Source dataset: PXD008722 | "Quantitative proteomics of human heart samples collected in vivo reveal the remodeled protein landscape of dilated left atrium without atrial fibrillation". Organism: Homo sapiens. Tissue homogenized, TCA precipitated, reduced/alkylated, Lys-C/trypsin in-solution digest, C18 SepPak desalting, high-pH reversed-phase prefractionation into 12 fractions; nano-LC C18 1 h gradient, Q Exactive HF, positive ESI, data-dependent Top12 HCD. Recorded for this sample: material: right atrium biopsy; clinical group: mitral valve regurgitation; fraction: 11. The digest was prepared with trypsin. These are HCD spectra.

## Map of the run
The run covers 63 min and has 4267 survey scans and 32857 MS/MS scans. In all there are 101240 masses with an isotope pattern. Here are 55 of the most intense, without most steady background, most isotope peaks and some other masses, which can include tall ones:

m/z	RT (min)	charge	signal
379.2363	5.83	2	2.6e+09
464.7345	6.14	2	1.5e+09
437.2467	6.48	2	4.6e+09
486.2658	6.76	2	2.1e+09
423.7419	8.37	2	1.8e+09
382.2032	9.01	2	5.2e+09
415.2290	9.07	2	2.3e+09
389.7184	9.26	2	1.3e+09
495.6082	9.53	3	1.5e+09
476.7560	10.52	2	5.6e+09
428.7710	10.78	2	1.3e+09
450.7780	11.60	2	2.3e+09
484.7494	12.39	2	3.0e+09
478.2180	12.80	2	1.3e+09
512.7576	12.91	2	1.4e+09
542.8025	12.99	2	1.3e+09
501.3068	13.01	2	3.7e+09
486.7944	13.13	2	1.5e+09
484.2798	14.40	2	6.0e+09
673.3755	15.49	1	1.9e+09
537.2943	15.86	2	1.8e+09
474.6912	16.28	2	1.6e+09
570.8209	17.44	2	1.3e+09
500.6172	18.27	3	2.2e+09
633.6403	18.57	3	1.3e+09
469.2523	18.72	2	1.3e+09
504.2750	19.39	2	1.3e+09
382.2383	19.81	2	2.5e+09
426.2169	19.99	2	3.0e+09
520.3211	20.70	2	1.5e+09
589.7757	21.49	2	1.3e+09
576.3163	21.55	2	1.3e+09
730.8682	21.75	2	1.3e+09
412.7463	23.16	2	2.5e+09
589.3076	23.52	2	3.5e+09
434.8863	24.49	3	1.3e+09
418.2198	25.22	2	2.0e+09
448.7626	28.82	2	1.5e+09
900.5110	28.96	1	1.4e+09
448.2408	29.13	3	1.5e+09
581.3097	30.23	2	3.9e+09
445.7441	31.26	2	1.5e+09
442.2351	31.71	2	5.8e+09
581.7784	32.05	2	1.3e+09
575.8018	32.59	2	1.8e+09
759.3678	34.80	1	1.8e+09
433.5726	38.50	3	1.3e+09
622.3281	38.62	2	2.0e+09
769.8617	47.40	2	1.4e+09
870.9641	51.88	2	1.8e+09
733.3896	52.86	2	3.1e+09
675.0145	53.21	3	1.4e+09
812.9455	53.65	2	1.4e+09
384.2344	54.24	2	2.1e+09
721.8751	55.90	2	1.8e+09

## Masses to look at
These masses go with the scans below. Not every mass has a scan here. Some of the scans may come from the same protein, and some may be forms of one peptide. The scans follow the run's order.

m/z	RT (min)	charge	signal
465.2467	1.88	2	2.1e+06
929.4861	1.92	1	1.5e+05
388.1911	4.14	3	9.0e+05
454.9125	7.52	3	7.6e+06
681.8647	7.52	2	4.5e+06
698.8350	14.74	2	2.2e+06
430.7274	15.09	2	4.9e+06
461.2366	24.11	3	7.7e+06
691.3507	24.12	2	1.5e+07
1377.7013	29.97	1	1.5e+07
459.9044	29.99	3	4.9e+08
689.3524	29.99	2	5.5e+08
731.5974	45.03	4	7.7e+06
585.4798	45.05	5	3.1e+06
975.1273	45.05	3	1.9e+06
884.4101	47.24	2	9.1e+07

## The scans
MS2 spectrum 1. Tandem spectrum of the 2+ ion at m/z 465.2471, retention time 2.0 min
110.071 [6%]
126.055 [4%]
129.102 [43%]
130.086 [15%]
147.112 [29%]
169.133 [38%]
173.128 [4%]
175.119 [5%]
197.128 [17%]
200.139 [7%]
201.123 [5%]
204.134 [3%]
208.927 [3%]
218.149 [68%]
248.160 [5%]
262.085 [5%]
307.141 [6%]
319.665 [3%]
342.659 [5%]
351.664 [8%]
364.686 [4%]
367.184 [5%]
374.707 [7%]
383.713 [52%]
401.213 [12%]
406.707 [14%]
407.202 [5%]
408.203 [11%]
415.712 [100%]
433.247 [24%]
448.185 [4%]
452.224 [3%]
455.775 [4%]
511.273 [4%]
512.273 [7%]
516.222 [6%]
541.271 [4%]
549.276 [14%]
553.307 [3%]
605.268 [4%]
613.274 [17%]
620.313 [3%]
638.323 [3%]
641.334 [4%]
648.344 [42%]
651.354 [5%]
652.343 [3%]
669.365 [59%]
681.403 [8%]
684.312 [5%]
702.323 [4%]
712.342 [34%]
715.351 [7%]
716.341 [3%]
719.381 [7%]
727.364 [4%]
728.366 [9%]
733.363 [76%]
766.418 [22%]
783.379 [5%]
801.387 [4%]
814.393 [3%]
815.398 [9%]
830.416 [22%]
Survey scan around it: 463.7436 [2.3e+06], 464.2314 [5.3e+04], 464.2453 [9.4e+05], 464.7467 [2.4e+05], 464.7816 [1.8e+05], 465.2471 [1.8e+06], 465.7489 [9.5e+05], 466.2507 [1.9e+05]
Ion assignments: y1+ +K = 147.112, y2+ +A = 218.149, y6+ = 733.363, y6++ = 367.184, y7+ +P = 830.416, y7++ = 415.712, b2+ +VP = 197.128, b6+ = 712.342, b7+ +A = 783.379, y1-H2O+ = 129.102, y1-NH3+ = 130.086, y2-H2O+ = 200.139, y2-NH3+ = 201.123, y6-CH4SO+ = 669.365, y6-H2O+ = 715.351, y6-NH3+ = 716.341, y7-CH4SO+ = 766.418, y7-CH4SO++ = 383.713, y7-H2O++ = 406.707, y7-NH3++ = 407.202, b6-CH4SO+ = 648.344, b7-CH4SO+ = 719.381, a2+ = 169.133, precursor-CH4SO++ = 433.247, internal PRM[Oxidation]D = 516.222, internal PPRM[Oxidation]D = 613.274, internal PPRM[Oxidation]DA = 684.312
First choice: VPPRM[Oxidation]DAK [98%]

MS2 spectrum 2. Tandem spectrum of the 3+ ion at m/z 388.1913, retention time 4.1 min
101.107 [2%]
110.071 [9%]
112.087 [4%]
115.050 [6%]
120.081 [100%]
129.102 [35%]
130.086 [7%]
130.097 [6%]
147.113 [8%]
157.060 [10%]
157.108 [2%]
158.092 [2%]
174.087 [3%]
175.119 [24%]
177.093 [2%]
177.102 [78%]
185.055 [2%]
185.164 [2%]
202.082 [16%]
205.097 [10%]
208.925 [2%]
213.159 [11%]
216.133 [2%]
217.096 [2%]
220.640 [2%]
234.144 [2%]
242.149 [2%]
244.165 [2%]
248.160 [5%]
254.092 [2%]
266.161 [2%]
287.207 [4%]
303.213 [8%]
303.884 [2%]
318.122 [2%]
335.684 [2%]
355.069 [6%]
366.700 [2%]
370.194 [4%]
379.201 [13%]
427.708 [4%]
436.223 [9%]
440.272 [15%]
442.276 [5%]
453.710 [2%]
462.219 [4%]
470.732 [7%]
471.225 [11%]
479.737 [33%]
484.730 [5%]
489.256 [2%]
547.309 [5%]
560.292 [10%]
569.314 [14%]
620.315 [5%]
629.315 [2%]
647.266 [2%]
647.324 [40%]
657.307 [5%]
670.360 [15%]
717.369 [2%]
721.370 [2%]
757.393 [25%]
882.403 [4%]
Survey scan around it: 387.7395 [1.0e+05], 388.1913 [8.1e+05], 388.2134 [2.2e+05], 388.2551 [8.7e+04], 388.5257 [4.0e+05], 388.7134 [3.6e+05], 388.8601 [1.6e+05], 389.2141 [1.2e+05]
Ion assignments: y1+ +R = 175.119, y2+ +K = 303.213, y3+ +H = 440.272, y3++ = 220.640, y4+ +E = 569.314, y5+ +T = 670.360, y5++ = 335.684, y6+ +S = 757.393, y6++ = 379.201, y7++ +N = 436.223, y8++ +S = 479.737, b2+ +GF = 205.097, y1-H2O+ = 157.108, y1-NH3+ = 158.092, y6-H2O++ = 370.194, y7-NH3++ = 427.708, y8-H2O++ = 470.732, y8-NH3++ = 471.225, a2+ = 177.102, internal SN-CO = 174.087, internal SN = 202.082, internal HK = 266.161, immonium K = 101.107, immonium H = 110.071, immonium R-NH3 = 112.087, immonium F = 120.081
First choice: GFSNSTEHKR [99%]

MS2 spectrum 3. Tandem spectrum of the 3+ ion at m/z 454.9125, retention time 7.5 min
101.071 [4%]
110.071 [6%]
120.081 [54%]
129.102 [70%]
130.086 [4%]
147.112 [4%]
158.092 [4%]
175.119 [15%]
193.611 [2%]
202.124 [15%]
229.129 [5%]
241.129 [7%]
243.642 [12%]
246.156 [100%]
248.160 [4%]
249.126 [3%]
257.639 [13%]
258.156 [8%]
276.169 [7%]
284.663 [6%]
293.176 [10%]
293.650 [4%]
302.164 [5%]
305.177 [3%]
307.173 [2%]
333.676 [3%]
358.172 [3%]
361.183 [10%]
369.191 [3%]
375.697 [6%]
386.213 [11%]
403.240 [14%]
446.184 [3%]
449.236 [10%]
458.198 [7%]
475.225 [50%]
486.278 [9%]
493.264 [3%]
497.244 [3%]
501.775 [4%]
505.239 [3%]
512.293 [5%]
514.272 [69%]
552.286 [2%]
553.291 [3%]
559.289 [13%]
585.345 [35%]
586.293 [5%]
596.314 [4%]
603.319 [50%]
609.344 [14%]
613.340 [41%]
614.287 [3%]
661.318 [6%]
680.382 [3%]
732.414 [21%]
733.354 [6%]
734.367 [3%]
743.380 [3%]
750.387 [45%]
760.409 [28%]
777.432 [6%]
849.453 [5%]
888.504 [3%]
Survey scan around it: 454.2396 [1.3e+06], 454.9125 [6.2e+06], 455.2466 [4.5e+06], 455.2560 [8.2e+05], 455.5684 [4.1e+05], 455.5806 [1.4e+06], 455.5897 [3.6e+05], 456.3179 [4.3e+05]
Ion assignments: y1+ +R = 175.119, y2+ +A = 246.156, y3+ +D = 361.183, y4+ +N = 475.225, y5+ +K = 603.319, y5++ = 302.164, y6+ +F = 750.387, y6++ = 375.697, y7+ +V = 849.453, y9++ +QQ = 553.291, b2+ +TR = 258.156, b3+ +Q = 386.213, b3++ = 193.611, b4+ +Q = 514.272, b4++ = 257.639, b5+ +V = 613.340, b5++ = 307.173, b6+ +F = 760.409, b7+ +K = 888.504, b8++ +N = 501.775, b9++ +D = 559.289, y1-NH3+ = 158.092, y2-NH3+ = 229.129, y4-NH3+ = 458.198, y5-NH3+ = 586.293, y5-NH3++ = 293.650, y6-NH3+ = 733.354, b2-NH3+ = 241.129, b3-NH3+ = 369.191, b4-NH3+ = 497.244, b4-NH3++ = 249.126, b5-NH3+ = 596.314, b6-NH3+ = 743.380, b8-NH3++ = 493.264, a4+ = 486.278, a5+ = 585.345, a6+ = 732.414, precursor-NH3+++ = 449.236, internal FK = 276.169, internal KND = 358.172, internal FKND = 505.239, internal RQQV = 512.293, immonium Q = 101.071, immonium F = 120.081
First choice: TRQQVFKNDAR [99%]

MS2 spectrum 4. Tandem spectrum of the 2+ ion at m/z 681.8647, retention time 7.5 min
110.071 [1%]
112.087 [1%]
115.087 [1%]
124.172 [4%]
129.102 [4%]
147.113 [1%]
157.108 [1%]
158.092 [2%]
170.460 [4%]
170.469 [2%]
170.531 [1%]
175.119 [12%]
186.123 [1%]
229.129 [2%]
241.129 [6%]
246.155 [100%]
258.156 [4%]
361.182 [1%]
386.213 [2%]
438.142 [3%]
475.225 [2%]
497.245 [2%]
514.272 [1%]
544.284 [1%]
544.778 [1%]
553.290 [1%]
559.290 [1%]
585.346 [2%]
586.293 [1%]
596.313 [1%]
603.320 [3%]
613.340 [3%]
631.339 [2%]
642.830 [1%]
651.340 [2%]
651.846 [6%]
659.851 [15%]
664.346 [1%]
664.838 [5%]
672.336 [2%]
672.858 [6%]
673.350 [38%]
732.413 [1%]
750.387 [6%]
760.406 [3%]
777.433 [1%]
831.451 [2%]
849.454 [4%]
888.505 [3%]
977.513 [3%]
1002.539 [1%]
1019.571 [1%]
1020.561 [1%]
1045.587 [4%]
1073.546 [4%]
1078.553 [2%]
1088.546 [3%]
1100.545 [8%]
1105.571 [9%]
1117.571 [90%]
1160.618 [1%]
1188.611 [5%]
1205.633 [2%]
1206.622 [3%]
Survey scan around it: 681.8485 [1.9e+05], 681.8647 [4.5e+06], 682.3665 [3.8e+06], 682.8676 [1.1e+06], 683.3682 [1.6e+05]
Same neutral mass as scan 3, in a different charge state and at about the same time. Recurring here: scan 3's y1+, y2+, y3+, y4+, y5+, y6+, y7+ and y9++.
Ion assignments: y1+ +R = 175.119, y2+ +A = 246.155, y3+ +D = 361.182, y4+ +N = 475.225, y5+ +K = 603.320, y6+ +F = 750.387, y7+ +V = 849.454, y8+ +Q = 977.513, y9+ +Q = 1105.571, y9++ = 553.290, y10++ +R = 631.339, b2+ +TR = 258.156, b3+ +Q = 386.213, b4+ +Q = 514.272, b5+ +V = 613.340, b6+ +F = 760.406, b7+ +K = 888.505, b8+ +N = 1002.539, b9+ +D = 1117.571, b9++ = 559.290, b10+ +A = 1188.611, y1-H2O+ = 157.108, y1-NH3+ = 158.092, y2-NH3+ = 229.129, y5-NH3+ = 586.293, y7-H2O+ = 831.451, y9-NH3+ = 1088.546, y9-H2O++ = 544.284, y9-NH3++ = 544.778, b2-NH3+ = 241.129, b4-NH3+ = 497.245, b5-NH3+ = 596.313, b9-NH3+ = 1100.545, a5+ = 585.346, a6+ = 732.413, a10+ = 1160.618, precursor-H2O++ = 672.858, precursor-NH3++ = 673.350, immonium R-NH3 = 112.087
First choice: TRQQVFKNDAR [99%]

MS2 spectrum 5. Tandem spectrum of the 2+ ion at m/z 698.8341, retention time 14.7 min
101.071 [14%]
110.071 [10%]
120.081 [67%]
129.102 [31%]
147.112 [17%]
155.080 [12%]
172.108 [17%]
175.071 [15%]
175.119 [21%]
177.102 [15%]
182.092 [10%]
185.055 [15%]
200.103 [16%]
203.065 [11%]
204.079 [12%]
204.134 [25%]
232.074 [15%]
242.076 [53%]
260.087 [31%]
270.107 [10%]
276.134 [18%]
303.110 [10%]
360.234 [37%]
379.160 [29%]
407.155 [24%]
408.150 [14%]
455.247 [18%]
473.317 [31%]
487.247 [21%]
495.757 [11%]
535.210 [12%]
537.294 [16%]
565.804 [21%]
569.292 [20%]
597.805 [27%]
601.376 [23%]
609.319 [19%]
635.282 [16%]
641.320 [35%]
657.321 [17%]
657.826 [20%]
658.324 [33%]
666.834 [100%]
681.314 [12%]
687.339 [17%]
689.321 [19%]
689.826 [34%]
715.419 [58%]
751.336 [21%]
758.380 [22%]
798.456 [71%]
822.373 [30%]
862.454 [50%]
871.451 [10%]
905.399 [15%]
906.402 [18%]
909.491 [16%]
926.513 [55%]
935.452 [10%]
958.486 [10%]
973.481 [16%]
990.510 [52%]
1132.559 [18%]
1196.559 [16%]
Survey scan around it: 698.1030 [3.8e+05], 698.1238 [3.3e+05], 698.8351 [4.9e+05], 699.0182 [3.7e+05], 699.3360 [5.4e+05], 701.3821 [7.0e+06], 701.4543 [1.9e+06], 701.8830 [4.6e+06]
Ion assignments: y1+ +K = 147.112, y2+ +G = 204.134, y3+ +R = 360.234, y4+ +L = 473.317, y5+ +Q = 601.376, y6+ +N = 715.419, y7+ +M[Oxidation] = 862.454, y8+ +Q = 990.510, y8++ = 495.757, y9++ +F = 569.292, y10++ +G = 597.805, y11++ +S = 641.320, b2+ +DS = 203.065, b3+ +G = 260.087, b4+ +F = 407.155, b5+ +Q = 535.210, y1-H2O+ = 129.102, y7-CH4SO+ = 798.456, y8-CH4SO+ = 926.513, y8-NH3+ = 973.481, y8-NH3++ = 487.247, y9-CH4SO++ = 537.294, y10-CH4SO++ = 565.804, y11-CH4SO++ = 609.319, b2-H2O+ = 185.055, b3-H2O+ = 242.076, a2+ = 175.071, a4+ = 379.160, precursor-CH4SO++ = 666.834, precursor-H2O++ = 689.826, internal FQ = 276.134, immonium Q = 101.071, immonium F = 120.081
First choice: DSGFQM[Oxidation]NQLRGK [99%]

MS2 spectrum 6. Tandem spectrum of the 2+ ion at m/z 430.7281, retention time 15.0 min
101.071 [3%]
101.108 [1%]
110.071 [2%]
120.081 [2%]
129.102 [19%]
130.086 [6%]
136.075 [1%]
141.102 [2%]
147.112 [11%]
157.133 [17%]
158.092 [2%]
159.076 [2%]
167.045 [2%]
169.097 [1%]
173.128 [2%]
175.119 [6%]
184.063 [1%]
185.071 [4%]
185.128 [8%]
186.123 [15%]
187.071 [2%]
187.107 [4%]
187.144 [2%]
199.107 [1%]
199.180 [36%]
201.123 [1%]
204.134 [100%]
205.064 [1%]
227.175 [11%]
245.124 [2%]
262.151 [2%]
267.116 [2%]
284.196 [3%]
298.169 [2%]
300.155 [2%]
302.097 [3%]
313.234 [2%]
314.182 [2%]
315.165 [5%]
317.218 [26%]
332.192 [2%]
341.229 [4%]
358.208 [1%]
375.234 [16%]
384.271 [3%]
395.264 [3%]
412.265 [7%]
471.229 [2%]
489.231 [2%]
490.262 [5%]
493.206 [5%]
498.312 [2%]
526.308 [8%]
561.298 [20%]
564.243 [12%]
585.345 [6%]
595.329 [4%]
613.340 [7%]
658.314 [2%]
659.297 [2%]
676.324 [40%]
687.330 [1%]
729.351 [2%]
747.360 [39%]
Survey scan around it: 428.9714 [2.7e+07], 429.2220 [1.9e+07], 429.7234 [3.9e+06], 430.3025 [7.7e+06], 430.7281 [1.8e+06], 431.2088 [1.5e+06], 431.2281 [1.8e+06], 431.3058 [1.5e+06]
Ion assignments: y1+ +R = 175.119, y2+ +S = 262.151, y3+ +L = 375.234, y4+ +D = 490.262, y5+ +A = 561.298, y6+ +D = 676.324, y7+ +A = 747.360, b2+ +IA = 185.128, b3+ +D = 300.155, y1-NH3+ = 158.092, y2-NH3+ = 245.124, y3-NH3+ = 358.208, y6-H2O+ = 658.314, y6-NH3+ = 659.297, y7-H2O+ = 729.351, a2+ = 157.133, internal DAD = 302.097
First choice: IADADLSR [99%]

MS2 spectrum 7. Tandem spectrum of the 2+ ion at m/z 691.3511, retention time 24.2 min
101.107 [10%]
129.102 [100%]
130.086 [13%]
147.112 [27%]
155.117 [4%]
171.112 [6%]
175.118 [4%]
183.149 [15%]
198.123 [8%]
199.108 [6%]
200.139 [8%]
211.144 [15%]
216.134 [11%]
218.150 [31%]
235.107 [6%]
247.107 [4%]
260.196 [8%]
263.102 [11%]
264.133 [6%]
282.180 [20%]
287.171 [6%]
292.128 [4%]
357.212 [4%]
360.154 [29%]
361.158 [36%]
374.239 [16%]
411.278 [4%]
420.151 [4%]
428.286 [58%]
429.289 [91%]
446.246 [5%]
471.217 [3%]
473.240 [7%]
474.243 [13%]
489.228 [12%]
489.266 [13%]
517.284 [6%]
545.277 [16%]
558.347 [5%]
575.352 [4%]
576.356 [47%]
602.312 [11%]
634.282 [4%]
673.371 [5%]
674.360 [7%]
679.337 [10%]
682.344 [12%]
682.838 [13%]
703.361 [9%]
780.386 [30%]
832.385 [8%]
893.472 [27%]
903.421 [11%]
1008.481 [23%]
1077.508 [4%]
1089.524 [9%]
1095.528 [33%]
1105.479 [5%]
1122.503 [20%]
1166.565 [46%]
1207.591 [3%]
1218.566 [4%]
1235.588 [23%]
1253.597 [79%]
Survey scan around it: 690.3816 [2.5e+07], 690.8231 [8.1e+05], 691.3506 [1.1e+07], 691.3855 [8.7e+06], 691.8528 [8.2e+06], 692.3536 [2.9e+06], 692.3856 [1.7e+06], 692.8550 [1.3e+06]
Ion assignments: y1+ +K = 147.112, y2+ +L = 260.196, y3+ +N = 374.239, y4+ +D = 489.266, y5+ +W[Trp->Kynurenin] = 679.337, y6+ +T = 780.386, y7+ +L = 893.472, y9+ +SD = 1095.528, y10+ +A = 1166.565, y11+ +S = 1253.597, b2+ +KS = 216.134, b3+ +A = 287.171, b5+ +SD = 489.228, b6+ +L = 602.312, b7+ +T = 703.361, b10+ +W[Trp->Kynurenin]DN = 1122.503, b11+ +L = 1235.588, y1-H2O+ = 129.102, y1-NH3+ = 130.086, y3-NH3+ = 357.212, y9-H2O+ = 1077.508, b2-H2O+ = 198.123, b2-NH3+ = 199.108, b5-H2O+ = 471.217, b10-NH3+ = 1105.479, b11-NH3+ = 1218.566, a1+ = 101.107, a11+ = 1207.591, precursor-H2O++ = 682.344, precursor-NH3++ = 682.838, internal TW[Trp->Kynurenin]-CO = 264.133, internal TW[Trp->Kynurenin] = 292.128, internal W[Trp->Kynurenin]DN = 420.151
First choice: KSASDLTW[Trp->Kynurenin]DNLK [90%]

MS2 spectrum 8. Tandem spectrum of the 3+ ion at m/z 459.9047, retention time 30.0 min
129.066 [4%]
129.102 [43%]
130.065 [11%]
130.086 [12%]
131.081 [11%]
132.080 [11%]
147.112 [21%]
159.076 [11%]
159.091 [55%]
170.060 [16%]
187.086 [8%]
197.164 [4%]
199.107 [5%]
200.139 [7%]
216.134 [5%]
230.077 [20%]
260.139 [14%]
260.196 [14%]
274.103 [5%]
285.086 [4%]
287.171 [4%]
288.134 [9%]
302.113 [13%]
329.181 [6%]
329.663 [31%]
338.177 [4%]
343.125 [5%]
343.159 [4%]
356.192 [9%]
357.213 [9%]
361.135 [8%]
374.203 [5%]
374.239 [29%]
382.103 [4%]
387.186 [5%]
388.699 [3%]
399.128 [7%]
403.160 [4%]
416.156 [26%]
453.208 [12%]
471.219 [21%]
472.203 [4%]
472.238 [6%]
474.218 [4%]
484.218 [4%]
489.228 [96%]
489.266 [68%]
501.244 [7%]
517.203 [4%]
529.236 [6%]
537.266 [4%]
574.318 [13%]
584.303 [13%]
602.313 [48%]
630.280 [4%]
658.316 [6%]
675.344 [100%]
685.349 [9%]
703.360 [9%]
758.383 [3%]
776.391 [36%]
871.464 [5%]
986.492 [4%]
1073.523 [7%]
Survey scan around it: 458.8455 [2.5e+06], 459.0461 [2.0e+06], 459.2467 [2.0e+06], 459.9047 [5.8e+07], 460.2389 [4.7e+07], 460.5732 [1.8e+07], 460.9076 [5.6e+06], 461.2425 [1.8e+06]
Relative to scan 7, the neutral mass is about 4.00 Da lighter. Recurring here: that scan's b3+, b5+, b6+, b7+, y1+, y2+, y3+ and y4+. Moved by the same mass: that scan's y5+ to 675.344, y6+ to 776.391.
Ion assignments: y1+ +K = 147.112, y2+ +L = 260.196, y3+ +N = 374.239, y4+ +D = 489.266, y5+ +W = 675.344, y5++ = 338.177, y6+ +T = 776.391, y6++ = 388.699, b2+ +KS = 216.134, b3+ +A = 287.171, b4+ +S = 374.203, b5+ +D = 489.228, b6+ +L = 602.313, b7+ +T = 703.360, y1-H2O+ = 129.102, y1-NH3+ = 130.086, y3-NH3+ = 357.213, y4-NH3+ = 472.238, y5-NH3+ = 658.316, y5-NH3++ = 329.663, y6-H2O+ = 758.383, y7-H2O+ = 871.464, y8-H2O+ = 986.492, y9-H2O+ = 1073.523, y9-H2O++ = 537.266, b2-NH3+ = 199.107, b4-H2O+ = 356.192, b5-H2O+ = 471.219, b5-NH3+ = 472.203, b6-H2O+ = 584.303, b7-H2O+ = 685.349, a6+ = 574.318, internal SA-CO = 131.081, internal SA = 159.076, internal DN = 230.077, internal TW-CO = 260.139, internal ASD = 274.103, internal TW = 288.134, internal WD = 302.113, internal DNL = 343.159, internal SASD = 361.135, internal ASDL = 387.186, internal TWD = 403.160, internal WDN = 416.156, internal TWDN = 517.203, internal WDNL = 529.236, immonium W = 159.091
First choice: KSASDLTWDNLK [99%]

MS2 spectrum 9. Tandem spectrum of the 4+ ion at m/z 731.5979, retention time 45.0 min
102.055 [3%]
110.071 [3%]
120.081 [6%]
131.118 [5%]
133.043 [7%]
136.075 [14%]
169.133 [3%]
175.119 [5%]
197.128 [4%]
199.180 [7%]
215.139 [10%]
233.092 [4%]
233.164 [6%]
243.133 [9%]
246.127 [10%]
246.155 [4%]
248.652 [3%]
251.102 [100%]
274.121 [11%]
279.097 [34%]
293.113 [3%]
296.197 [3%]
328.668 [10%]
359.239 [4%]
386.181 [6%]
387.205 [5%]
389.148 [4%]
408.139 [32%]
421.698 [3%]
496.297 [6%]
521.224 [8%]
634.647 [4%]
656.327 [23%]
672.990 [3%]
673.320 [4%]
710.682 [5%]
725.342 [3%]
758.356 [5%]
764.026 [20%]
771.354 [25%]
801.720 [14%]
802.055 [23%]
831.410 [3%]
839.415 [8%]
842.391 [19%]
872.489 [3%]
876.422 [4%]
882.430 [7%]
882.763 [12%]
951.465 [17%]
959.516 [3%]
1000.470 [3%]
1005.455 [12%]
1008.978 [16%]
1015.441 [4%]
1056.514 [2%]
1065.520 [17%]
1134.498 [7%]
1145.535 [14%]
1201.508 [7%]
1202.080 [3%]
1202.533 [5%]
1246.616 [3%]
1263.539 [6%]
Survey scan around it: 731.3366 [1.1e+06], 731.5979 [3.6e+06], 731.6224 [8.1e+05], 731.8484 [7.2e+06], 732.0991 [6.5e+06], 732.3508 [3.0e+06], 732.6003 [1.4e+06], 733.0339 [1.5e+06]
Ion assignments: y1+ +R = 175.119, y2+ +A = 246.155, y3+ +L = 359.239, y4+ +H = 496.297, y4++ = 248.652, y5+ +C[Carbamidomethyl] = 656.327, y5++ = 328.668, y6+ +N[Deamidated] = 771.354, y6++ = 386.181, y7+ +A = 842.391, y7++ = 421.698, y8+ +Y = 1005.455, y9+ +E = 1134.498, y10+ +E = 1263.539, y16++ = 951.465, y16+++ = 634.647, y17++ +D = 1008.978, y17+++ = 672.990, y18++ +L = 1065.520, y18+++ = 710.682, y19++ +C[Carbamidomethyl] = 1145.535, y19+++ = 764.026, y20++ +L = 1202.080, y20+++ = 801.720, y21+++ +L = 839.415, y22+++ +E = 882.430, b2+ +DY = 279.097, b3+ +E = 408.139, b4+ +L = 521.224, y17-NH3++ = 1000.470, y18-H2O++ = 1056.514, a2+ = 251.102, internal PV-CO = 169.133, internal PV = 197.128, internal EL-CO = 215.139, internal EL = 243.133, internal LC[Carbamidomethyl]-CO = 246.127, internal LC[Carbamidomethyl] = 274.121, internal YE = 293.113, internal LLC[Carbamidomethyl] = 387.205, internal C[Carbamidomethyl]LD = 389.148, immonium E = 102.055, immonium H = 110.071, immonium C(cam) = 133.043, immonium Y = 136.075, y17+++ M+1 = 673.320, y20+++ M+1 = 802.055, y22+++ M+1 = 882.763
First choice: DYELLC[Carbamidomethyl]LDGTRKPVEEYAN[Deamidated]C[Carbamidomethyl]HLAR [99%]

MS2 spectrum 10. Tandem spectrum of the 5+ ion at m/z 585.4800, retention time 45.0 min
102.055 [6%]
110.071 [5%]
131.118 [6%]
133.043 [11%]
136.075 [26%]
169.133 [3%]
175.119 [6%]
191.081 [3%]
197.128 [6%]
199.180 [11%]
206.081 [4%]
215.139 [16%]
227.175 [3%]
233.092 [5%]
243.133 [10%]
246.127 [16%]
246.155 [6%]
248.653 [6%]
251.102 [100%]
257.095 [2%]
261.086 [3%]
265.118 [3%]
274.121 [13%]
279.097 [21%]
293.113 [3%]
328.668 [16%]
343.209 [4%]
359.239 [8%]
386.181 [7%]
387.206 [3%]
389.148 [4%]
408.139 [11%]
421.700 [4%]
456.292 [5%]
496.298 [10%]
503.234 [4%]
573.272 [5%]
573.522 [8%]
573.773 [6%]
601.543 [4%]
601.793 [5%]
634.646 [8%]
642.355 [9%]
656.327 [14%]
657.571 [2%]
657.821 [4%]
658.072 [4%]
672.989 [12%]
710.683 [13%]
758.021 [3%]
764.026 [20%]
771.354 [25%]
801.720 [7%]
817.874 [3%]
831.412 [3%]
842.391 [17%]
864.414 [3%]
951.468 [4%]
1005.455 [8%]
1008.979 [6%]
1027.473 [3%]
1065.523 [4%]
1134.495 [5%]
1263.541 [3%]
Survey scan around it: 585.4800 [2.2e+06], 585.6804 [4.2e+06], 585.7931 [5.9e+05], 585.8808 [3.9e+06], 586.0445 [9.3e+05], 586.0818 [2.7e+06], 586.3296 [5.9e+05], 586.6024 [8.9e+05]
The same neutral mass as scan 9, at another charge and at about the same time. Recurring here: that scan's y16++, y16+++, y17++, y17+++, y18++, y18+++, y19+++ and y20+++.
Ion assignments: y1+ +R = 175.119, y2+ +A = 246.155, y3+ +L = 359.239, y4+ +H = 496.298, y4++ = 248.653, y5+ +C[Carbamidomethyl] = 656.327, y5++ = 328.668, y6+ +N[Deamidated] = 771.354, y6++ = 386.181, y7+ +A = 842.391, y7++ = 421.700, y8+ +Y = 1005.455, y8++ = 503.234, y9+ +E = 1134.495, y10+ +E = 1263.541, y16++ = 951.468, y16+++ = 634.646, y17++ +D = 1008.979, y17+++ = 672.989, y18++ +L = 1065.523, y18+++ = 710.683, y19+++ +C[Carbamidomethyl] = 764.026, y20+++ +L = 801.720, b2+ +DY = 279.097, b3+ +E = 408.139, b2-H2O+ = 261.086, a2+ = 251.102, internal PV-CO = 169.133, internal PV = 197.128, internal LL-CO = 199.180, internal EL-CO = 215.139, internal LL = 227.175, internal EL = 243.133, internal LC[Carbamidomethyl]-CO = 246.127, internal YE-CO = 265.118, internal LC[Carbamidomethyl] = 274.121, internal YE = 293.113, internal LLC[Carbamidomethyl] = 387.206, internal C[Carbamidomethyl]LD = 389.148, immonium E = 102.055, immonium H = 110.071, immonium C(cam) = 133.043, immonium Y = 136.075
First choice: DYELLC[Carbamidomethyl]LDGTRKPVEEYAN[Deamidated]C[Carbamidomethyl]HLAR [99%]

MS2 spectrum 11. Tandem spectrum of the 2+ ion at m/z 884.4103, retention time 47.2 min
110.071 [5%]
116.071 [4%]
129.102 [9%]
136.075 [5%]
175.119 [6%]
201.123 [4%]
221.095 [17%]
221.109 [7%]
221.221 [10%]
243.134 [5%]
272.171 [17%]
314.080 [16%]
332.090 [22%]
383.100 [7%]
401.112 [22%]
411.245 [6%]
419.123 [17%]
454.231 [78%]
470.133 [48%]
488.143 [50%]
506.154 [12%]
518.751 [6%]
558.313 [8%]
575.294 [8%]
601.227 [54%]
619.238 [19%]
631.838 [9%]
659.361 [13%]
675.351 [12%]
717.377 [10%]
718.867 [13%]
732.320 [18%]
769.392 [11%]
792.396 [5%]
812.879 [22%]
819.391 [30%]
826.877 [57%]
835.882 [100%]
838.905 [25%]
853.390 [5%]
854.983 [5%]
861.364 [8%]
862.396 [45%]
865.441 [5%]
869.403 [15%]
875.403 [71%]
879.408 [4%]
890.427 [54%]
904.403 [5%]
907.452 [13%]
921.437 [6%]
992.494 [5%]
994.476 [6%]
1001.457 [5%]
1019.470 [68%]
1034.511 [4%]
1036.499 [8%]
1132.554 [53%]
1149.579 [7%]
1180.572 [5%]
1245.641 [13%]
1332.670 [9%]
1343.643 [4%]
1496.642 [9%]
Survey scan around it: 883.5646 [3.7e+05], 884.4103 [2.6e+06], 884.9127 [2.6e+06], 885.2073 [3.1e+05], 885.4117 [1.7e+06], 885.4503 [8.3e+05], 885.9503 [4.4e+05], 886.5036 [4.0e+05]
Ion assignments: y1+ +P = 116.071, y2+ +R = 272.171, y7+ = 907.452, y7++ = 454.231, y8+ +E = 1036.499, y8++ = 518.751, y9+ +L = 1149.579, y9++ = 575.294, y10++ +L = 631.838, y11++ +S = 675.351, y12++ +S = 718.867, y13++ +T = 769.392, b3+ +C[Pyro-carbamidomethyl]ST = 332.090, b4+ +S = 419.123, b5+ +S = 506.154, b6+ +L = 619.238, b7+ +L = 732.320, b8+ +E = 861.364, b13+ = 1496.642, b14++ +R = 826.877, y3-NH3+ = 411.245, y4-NH3+ = 558.313, y5-NH3+ = 659.361, y6-NH3+ = 819.391, y7-NH3+ = 890.427, y8-NH3+ = 1019.470, y9-NH3+ = 1132.554, y10-NH3+ = 1245.641, y11-NH3+ = 1332.670, b3-H2O+ = 314.080, b4-H2O+ = 401.112, b5-H2O+ = 488.143, b6-H2O+ = 601.227, precursor-H2O++ = 875.403, internal SL = 201.123, internal LE = 243.134
First choice: C[Pyro-carbamidomethyl]STSSLLEAC[Carbamidomethyl]TFRRP [75%]; something unlisted [25%]

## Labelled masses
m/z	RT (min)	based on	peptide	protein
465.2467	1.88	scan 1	VPPRM[Oxidation]DAK	TF
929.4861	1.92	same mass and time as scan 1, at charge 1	VPPRM[Oxidation]DAK	TF
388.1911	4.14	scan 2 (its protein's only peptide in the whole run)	GFSNSTEHKR	PEAK1 (rests on one peptide)
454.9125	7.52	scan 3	TRQQVFKNDAR	LYRM7
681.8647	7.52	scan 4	TRQQVFKNDAR	LYRM7
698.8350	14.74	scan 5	DSGFQM[Oxidation]NQLRGK	TF
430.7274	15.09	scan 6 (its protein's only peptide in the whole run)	IADADLSR	ASPH (rests on one peptide)
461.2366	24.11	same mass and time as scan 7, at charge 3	KSASDLTW[Trp->Kynurenin]DNLK	TF
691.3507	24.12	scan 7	KSASDLTW[Trp->Kynurenin]DNLK	TF
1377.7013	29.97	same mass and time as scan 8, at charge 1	KSASDLTWDNLK	TF
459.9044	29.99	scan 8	KSASDLTWDNLK	TF
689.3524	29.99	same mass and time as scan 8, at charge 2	KSASDLTWDNLK	TF
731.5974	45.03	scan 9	DYELLC[Carbamidomethyl]LDGTRKPVEEYAN[Deamidated]C[Carbamidomethyl]HLAR	TF
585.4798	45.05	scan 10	DYELLC[Carbamidomethyl]LDGTRKPVEEYAN[Deamidated]C[Carbamidomethyl]HLAR	TF
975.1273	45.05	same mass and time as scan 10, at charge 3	DYELLC[Carbamidomethyl]LDGTRKPVEEYAN[Deamidated]C[Carbamidomethyl]HLAR	TF
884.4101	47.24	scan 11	C[Pyro-carbamidomethyl]STSSLLEAC[Carbamidomethyl]TFRRP (uncertain)	TF, if the peptide is right

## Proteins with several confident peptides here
- Scans 1, 5, 7, 8, 9 and 10: 4 peptides of Serotransferrin (TF, P02787). These scans cover residues 123-134, 324-331, 453-464 and 577-600 of its 698 residues. Scan 11 may belong here too.